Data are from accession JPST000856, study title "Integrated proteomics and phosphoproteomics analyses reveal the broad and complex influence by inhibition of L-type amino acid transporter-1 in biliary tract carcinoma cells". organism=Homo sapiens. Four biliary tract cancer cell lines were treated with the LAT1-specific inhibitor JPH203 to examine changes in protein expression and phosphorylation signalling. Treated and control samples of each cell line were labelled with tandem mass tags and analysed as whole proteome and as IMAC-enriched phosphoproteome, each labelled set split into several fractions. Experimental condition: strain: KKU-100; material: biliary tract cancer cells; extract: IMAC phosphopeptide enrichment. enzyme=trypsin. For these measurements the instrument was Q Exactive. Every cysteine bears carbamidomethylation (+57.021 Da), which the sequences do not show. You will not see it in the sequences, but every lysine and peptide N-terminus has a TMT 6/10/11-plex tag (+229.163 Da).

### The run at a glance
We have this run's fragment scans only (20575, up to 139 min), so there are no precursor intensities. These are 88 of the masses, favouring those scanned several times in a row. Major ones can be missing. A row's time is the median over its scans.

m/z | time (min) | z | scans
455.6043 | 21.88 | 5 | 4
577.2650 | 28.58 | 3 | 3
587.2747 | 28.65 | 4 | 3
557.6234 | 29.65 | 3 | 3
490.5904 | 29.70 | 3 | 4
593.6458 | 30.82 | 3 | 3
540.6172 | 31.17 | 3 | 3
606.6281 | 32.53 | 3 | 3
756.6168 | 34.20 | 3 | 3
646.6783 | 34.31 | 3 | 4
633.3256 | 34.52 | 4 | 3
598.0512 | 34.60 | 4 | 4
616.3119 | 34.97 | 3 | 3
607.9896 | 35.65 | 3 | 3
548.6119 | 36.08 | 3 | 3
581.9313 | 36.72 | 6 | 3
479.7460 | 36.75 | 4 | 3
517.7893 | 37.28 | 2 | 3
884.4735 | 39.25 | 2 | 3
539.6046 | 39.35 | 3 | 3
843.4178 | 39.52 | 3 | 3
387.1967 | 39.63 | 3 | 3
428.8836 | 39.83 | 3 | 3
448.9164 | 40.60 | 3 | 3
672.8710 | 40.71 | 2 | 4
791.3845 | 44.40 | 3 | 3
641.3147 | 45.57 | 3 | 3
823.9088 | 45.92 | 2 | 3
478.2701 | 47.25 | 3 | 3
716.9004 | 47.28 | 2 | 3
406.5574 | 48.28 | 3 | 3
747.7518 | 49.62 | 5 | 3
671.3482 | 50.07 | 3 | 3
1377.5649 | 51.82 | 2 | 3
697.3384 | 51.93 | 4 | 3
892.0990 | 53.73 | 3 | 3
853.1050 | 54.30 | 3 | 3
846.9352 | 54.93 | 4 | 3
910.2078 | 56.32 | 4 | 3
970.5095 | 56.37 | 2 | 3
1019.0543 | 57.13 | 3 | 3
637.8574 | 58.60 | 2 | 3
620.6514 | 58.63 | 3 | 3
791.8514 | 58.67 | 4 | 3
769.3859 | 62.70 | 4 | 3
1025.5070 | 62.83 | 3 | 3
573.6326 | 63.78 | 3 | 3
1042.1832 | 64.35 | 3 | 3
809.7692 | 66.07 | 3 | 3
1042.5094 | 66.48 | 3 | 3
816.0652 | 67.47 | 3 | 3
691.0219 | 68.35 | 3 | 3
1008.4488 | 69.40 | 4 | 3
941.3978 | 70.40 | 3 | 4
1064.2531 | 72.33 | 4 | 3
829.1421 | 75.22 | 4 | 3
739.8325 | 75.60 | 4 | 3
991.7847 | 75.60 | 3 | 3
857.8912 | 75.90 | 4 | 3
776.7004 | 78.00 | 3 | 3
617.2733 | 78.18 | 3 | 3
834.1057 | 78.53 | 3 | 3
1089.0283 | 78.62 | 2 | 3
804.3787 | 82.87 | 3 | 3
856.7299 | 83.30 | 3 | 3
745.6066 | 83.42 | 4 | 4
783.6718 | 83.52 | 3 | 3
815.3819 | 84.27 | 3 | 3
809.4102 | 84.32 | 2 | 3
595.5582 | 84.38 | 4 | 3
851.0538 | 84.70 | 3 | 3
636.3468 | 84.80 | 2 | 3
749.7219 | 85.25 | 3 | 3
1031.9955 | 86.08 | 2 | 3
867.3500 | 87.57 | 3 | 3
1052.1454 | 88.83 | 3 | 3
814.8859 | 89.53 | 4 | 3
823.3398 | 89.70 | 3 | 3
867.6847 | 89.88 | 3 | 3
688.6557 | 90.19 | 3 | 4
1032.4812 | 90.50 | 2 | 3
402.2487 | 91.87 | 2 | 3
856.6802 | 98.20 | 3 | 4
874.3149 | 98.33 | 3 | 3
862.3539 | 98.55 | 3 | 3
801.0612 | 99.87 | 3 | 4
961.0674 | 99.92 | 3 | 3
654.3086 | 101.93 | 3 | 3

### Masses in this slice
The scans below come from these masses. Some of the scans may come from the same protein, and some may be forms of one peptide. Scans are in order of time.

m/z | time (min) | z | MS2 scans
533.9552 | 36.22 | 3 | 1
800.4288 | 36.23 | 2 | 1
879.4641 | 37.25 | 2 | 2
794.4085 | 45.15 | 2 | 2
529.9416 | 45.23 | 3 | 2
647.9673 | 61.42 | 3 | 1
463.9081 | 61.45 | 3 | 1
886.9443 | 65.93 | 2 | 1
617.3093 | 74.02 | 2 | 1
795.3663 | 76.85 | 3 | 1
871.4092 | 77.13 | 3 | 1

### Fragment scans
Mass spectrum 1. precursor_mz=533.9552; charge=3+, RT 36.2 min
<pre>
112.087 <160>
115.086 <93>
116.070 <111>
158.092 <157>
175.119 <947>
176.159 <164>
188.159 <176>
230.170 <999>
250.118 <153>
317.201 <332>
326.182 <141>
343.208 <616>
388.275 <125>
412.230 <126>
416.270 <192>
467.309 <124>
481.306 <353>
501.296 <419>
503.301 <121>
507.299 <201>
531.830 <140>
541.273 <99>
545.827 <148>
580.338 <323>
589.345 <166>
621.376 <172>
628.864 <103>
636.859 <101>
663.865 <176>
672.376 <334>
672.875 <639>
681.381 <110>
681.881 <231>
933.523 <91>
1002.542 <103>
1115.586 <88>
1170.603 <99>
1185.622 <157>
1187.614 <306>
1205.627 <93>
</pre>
Rank 1: SVSTKES[Phospho]PAR
Reliability: confident
Competing matches: none found
Protein: Treacle protein (TCOF1, Q13428)
Fragment annotation: 175.119: y1 +R; 343.208: y3 +PA; 317.201: b1 +S; 416.270: b2 +V; 503.301: b3 +S; 481.306: b5++ +TK; 545.827: b6++ +E; 158.092: y1-NH3; 326.182: y3-NH3; 412.230: y4-H3PO4; 541.273: y5-H3PO4; 580.338: b7-H3PO4++; 628.864: b8-H3PO4++; 388.275: a2; 501.296: p-H3PO4+++; 112.087: Imm-R-NH3; 230.170: whole tag

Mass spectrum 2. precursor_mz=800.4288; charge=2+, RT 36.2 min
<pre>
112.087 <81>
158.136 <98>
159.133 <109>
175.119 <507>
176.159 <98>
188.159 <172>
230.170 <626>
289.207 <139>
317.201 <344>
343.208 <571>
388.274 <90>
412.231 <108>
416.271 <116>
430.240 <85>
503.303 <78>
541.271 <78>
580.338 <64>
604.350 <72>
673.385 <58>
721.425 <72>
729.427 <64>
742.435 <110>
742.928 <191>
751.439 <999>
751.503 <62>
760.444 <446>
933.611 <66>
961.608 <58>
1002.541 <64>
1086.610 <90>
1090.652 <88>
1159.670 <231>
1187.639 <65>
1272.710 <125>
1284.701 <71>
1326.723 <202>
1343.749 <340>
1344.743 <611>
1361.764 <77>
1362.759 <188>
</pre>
Same neutral mass as scan 1, in a different charge state and at about the same time. The peaks in common include that scan's b1, b2, b3, y1 and y3.
Rank 1: SVSTKES[Phospho]PAR
Reliability: confident
Competing matches: none found
Protein: Treacle protein (TCOF1, Q13428)
Fragment annotation: 175.119: y1 +R; 343.208: y3 +PA; 317.201: b1 +S; 416.271: b2 +V; 503.303: b3 +S; 604.350: b4 +T; 961.608: b5 +K; 1090.652: b6 +E; 412.231: y4-H3PO4; 541.271: y5-H3PO4; 1086.610: y8-H3PO4; 1159.670: b7-H3PO4; 580.338: b7-H3PO4++; 289.207: a1; 388.274: a2; 933.611: a5; 751.439: p-H3PO4++; 112.087: Imm-R-NH3; 230.170: whole tag

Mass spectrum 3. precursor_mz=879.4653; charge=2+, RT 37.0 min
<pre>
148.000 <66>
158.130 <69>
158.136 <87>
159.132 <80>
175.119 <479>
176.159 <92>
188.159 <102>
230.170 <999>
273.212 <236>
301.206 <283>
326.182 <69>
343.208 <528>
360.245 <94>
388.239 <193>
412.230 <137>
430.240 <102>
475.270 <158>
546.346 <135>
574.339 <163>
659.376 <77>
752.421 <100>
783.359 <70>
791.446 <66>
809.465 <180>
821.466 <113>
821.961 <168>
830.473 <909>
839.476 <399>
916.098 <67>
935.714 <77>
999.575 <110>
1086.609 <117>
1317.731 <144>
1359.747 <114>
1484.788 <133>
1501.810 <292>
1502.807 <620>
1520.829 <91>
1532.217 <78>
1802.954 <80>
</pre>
Against scan 1, the neutral mass is about 158.07 Da heavier. Shared peaks include that scan's y1 and y3. Shifted by that mass: scan 1's b1 to 475.270 (b3 here), b2 to 574.339 (b4 here).
Rank 1: ASSVSTKES[Phospho]PAR
Reliability: likely
Competing matches: ASSVST[Phospho]KESPAR - unlikely
Protein: Treacle protein (TCOF1, Q13428)
Fragment annotation, assuming the first: 175.119: y1 +R; 343.208: y3 +PA; 301.206: b1 +A; 388.239: b2 +S; 475.270: b3 +S; 574.339: b4 +V; 326.182: y3-NH3; 412.230: y4-H3PO4; 999.575: y7-H3PO4; 1086.609: y8-H3PO4; 1359.747: y11-H3PO4; 1317.731: b9-H3PO4; 659.376: b9-H3PO4++; 273.212: a1; 360.245: a2; 546.346: a4; 830.473: p-H3PO4++; 230.170: whole tag

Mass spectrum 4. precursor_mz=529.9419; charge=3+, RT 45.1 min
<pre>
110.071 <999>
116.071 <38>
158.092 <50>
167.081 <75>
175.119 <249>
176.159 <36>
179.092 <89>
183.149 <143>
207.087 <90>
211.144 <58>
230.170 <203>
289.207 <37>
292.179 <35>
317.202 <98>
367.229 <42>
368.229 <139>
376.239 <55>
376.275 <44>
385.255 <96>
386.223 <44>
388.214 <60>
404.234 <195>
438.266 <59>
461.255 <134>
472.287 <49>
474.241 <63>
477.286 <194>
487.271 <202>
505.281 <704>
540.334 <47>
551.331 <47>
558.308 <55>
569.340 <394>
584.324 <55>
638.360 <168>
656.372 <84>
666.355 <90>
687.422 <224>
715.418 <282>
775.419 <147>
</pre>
Rank 1: SSTPLHS[Phospho]PSPIR
Reliability: confident
Competing matches: none found
Protein: BAG family molecular chaperone regulator 3 (BAG3, O95817)
Fragment annotation: 175.119: y1 +R; 385.255: y3 +PI; 472.287: y4 +S; 569.340: y5 +P; 317.202: b1 +S; 404.234: b2 +S; 505.281: b3 +T; 715.418: b5 +PL; 158.092: y1-NH3; 368.229: y3-NH3; 551.331: y5-H2O; 638.360: y6-H3PO4; 775.419: y7-H3PO4; 388.214: y7-H3PO4++; 386.223: b2-H2O; 487.271: b3-H2O; 584.324: b4-H2O; 461.255: b7-H3PO4++; 289.207: a1; 376.239: a2; 477.286: a3; 687.422: a5; 183.149: internal-PL-CO; 211.144: internal-PL; 110.071: Imm-H; 230.170: whole tag

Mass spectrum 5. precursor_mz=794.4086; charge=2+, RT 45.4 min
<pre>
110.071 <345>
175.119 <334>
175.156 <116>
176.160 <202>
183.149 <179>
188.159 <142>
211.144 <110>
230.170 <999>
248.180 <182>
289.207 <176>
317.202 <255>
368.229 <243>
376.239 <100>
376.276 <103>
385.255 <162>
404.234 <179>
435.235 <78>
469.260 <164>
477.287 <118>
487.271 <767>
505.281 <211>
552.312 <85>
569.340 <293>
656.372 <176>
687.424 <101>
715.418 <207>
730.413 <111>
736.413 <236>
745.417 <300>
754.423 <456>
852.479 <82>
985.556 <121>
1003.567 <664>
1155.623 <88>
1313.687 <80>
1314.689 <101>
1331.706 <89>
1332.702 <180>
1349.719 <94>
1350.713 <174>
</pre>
The same neutral mass as scan 4, in a different charge state and at about the same time. Recurring here: scan 4's b1, b2, b3, b5, y1, y3 and y5.
Rank 1: SSTPLHS[Phospho]PSPIR
Reliability: confident
Competing matches: none found
Protein: BAG family molecular chaperone regulator 3 (BAG3, O95817)
Fragment annotation: 175.119: y1 +R; 385.255: y3 +PI; 569.340: y5 +PS; 317.202: b1 +S; 404.234: b2 +S; 505.281: b3 +T; 715.418: b5 +PL; 852.479: b6 +H; 368.229: y3-NH3; 552.312: y5-NH3; 985.556: y9-H3PO4; 487.271: b3-H2O; 289.207: a1; 376.239: a2; 477.287: a3; 687.424: a5; 745.417: p-H3PO4++; 183.149: internal-PL-CO; 211.144: internal-PL; 110.071: Imm-H; 230.170: whole tag

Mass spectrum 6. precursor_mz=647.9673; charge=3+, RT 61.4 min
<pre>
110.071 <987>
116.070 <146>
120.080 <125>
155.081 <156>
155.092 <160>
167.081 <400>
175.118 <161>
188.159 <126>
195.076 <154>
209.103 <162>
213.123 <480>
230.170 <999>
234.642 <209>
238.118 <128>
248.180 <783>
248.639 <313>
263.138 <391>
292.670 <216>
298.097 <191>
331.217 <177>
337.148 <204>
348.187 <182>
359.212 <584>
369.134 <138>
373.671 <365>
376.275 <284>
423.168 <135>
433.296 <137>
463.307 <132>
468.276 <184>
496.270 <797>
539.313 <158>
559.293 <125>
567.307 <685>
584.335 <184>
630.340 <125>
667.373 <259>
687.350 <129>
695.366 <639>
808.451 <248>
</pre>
Rank 1: EHAQLPS[Phospho]PAAAHCPF
Reliability: confident
Competing matches: none found
Protein: Tyrosine-protein phosphatase non-receptor type 21 (PTPN21, Q16825)
Fragment annotation: 263.138: y2 +PF; 423.168: y3 +C; 359.212: b1 +E; 496.270: b2 +H; 248.639: b2++; 567.307: b3 +A; 695.366: b4 +Q; 348.187: b4++; 808.451: b5 +L; 331.217: a1; 468.276: a2; 539.313: a3; 667.373: a4; 209.103: internal-HA; 298.097: internal-HC; 369.134: internal-AHC; 110.071: Imm-H; 120.080: Imm-F; 230.170: whole tag

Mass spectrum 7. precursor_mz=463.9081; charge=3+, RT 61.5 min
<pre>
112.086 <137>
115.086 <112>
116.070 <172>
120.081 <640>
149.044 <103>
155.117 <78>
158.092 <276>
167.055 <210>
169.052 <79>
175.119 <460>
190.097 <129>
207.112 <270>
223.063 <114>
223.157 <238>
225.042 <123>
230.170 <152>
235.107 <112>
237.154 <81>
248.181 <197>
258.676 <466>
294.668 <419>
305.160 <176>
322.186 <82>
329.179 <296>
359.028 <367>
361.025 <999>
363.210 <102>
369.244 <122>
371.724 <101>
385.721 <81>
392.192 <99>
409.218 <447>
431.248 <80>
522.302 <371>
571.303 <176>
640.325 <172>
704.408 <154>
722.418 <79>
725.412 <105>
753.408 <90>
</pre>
Rank 1: RSDS[Phospho]LLSFR
Reliability: confident
Competing matches: none found
Protein: Cdc42 effector protein 1 (CDC42EP1, Q00587)
Fragment annotation: 175.119: y1 +R; 322.186: y2 +F; 409.218: y3 +S; 522.302: y4 +L; 237.154: b2++ +RS; 294.668: b3++ +D; 158.092: y1-NH3; 305.160: y2-NH3; 392.192: y3-NH3; 704.408: y6-H3PO4; 571.303: b3-NH3; 329.179: b4-H3PO4++; 385.721: b5-H3PO4++; 431.248: p-H3PO4+++; 207.112: internal-SF-CO; 235.107: internal-SF; 112.086: Imm-R-NH3; 120.081: Imm-F; 230.170: whole tag

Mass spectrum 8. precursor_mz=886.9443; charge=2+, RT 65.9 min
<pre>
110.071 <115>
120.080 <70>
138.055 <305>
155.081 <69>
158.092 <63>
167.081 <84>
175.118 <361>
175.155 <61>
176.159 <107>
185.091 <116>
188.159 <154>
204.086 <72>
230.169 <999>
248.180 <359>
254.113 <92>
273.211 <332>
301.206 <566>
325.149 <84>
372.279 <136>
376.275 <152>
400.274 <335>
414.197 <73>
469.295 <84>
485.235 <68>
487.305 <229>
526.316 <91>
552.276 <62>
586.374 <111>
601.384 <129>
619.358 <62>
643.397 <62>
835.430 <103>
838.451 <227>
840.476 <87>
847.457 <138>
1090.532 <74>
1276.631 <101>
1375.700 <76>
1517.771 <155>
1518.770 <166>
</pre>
Rank 1: AVSVGS[Phospho]QPSVFTER
Reliability: probable
Competing matches: none found
Protein: Tyrosine-protein phosphatase non-receptor type 21 (PTPN21, Q16825)
Fragment annotation: 175.118: y1 +R; 552.276: y4 +FTE; 835.430: y7 +PSV; 301.206: b1 +A; 400.274: b2 +V; 487.305: b3 +S; 586.374: b4 +V; 643.397: b5 +G; 158.092: y1-NH3; 469.295: b3-H2O; 840.476: b7-H3PO4; 273.211: a1; 372.279: a2; 120.080: Imm-F; 230.169: whole tag

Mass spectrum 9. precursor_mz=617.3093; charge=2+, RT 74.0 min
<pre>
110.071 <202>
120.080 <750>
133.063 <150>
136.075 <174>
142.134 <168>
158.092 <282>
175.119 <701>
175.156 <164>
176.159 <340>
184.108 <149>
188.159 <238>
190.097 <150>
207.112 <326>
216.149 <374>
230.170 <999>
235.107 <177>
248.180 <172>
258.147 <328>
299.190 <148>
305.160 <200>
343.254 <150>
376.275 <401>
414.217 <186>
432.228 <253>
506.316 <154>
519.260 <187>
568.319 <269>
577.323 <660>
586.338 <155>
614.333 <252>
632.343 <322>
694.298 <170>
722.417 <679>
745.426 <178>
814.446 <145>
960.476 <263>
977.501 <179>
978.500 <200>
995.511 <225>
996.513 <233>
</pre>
Rank 1: SDSLLS[Phospho]FR
Reliability: probable
Competing matches: S[Phospho]DSLLSFR - unlikely
Protein: Cdc42 effector protein 1 (CDC42EP1, Q00587)
Fragment annotation, assuming the first: 175.119: y1 +R; 432.228: b2 +SD; 519.260: b3 +S; 632.343: b4 +L; 745.426: b5 +L; 158.092: y1-NH3; 305.160: y2-NH3; 414.217: b2-H2O; 614.333: b4-H2O; 814.446: b6-H3PO4; 568.319: p-H3PO4++; 120.080: Imm-F; 230.170: whole tag

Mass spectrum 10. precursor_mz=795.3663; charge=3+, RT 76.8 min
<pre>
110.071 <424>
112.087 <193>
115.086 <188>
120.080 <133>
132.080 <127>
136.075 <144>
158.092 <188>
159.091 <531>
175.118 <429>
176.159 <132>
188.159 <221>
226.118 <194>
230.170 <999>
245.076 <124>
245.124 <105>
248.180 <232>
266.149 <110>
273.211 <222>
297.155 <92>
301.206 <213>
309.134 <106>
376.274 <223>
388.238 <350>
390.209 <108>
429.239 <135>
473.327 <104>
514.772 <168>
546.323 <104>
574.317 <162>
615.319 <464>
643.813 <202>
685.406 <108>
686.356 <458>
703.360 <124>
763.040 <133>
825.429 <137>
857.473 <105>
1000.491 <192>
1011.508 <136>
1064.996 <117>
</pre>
Rank 1: ASWES[Phospho]LDEEWRAPQAGSR
Reliability: confident
Competing matches: none found
Protein: Cdc42 effector protein 1 (CDC42EP1, Q00587)
Fragment annotation: 175.118: y1 +R; 390.209: y4 +AGS; 615.319: y6 +PQ; 686.356: y7 +A; 514.772: y9++ +WR; 643.813: y11++ +EE; 301.206: b1 +A; 388.238: b2 +S; 574.317: b3 +W; 703.360: b4 +E; 158.092: y1-NH3; 245.124: y2-NH3; 825.429: y8-NH3; 1011.508: y9-NH3; 1000.491: b7-H3PO4; 273.211: a1; 546.323: a3; 226.118: internal-PQ; 245.076: internal-DE; 297.155: internal-APQ; 112.087: Imm-R-NH3; 159.091: Imm-W; 230.170: whole tag

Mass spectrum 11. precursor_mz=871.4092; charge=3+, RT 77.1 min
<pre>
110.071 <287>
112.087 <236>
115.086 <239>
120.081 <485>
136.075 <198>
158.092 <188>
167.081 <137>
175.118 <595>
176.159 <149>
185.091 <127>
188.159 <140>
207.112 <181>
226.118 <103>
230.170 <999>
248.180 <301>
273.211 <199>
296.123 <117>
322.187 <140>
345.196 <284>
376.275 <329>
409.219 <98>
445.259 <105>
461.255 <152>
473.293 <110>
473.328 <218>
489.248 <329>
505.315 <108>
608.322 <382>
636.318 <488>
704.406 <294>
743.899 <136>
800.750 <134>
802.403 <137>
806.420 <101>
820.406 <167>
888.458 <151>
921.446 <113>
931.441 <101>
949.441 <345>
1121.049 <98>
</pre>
Relative to scan 7, this peptide measures about 1222.50 Da heavier. Shared peaks include scan 7's y1, y2 and y3.
Rank 1: DGSFPSEPGLRRS[Phospho]DS[Phospho]LLSFR
Reliability: likely
Competing matches: DGSFPSEPGLRRS[Phospho]DSLLS[Phospho]FR - unlikely
Protein: Cdc42 effector protein 1 (CDC42EP1, Q00587)
Fragment annotation, assuming the first: 175.118: y1 +R; 322.187: y2 +F; 409.219: y3 +S; 345.196: b1 +D; 489.248: b3 +GS; 636.318: b4 +F; 820.406: b6 +PS; 949.441: b7 +E; 158.092: y1-NH3; 704.406: y6-H3PO4; 931.441: b7-H2O; 461.255: a3; 608.322: a4; 921.446: a7; 167.081: internal-PS-H2O; 185.091: internal-PS; 112.087: Imm-R-NH3; 120.081: Imm-F; 230.170: whole tag

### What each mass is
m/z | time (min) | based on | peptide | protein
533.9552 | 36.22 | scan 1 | SVSTKES[Phospho]PAR | TCOF1
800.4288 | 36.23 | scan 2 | SVSTKES[Phospho]PAR | TCOF1
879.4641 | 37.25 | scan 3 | ASSVSTKES[Phospho]PAR (site uncertain) | TCOF1
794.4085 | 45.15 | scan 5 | SSTPLHS[Phospho]PSPIR | BAG3
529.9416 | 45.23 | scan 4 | SSTPLHS[Phospho]PSPIR | BAG3
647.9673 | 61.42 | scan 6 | EHAQLPS[Phospho]PAAAHCPF | PTPN21
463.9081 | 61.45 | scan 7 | RSDS[Phospho]LLSFR | CDC42EP1
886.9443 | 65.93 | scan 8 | AVSVGS[Phospho]QPSVFTER | PTPN21
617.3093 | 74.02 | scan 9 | SDSLLS[Phospho]FR (site uncertain) | CDC42EP1
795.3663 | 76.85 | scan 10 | ASWES[Phospho]LDEEWRAPQAGSR | CDC42EP1
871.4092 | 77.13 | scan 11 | DGSFPSEPGLRRS[Phospho]DS[Phospho]LLSFR (site uncertain) | CDC42EP1

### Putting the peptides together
- Scans 1, 2 and 3: 2 peptides of Treacle protein (TCOF1, Q13428). These scans cover residues 225-236 of its 1488 residues.
- Scans 6 and 8: 2 peptides of Tyrosine-protein phosphatase non-receptor type 21 (PTPN21, Q16825). These scans cover residues 498-512 and 668-681 of its 1174 residues.
- Scans 7, 9, 10 and 11: 4 peptides of Cdc42 effector protein 1 (CDC42EP1, Q00587). These scans cover residues 178-197 and 349-366 of its 391 residues.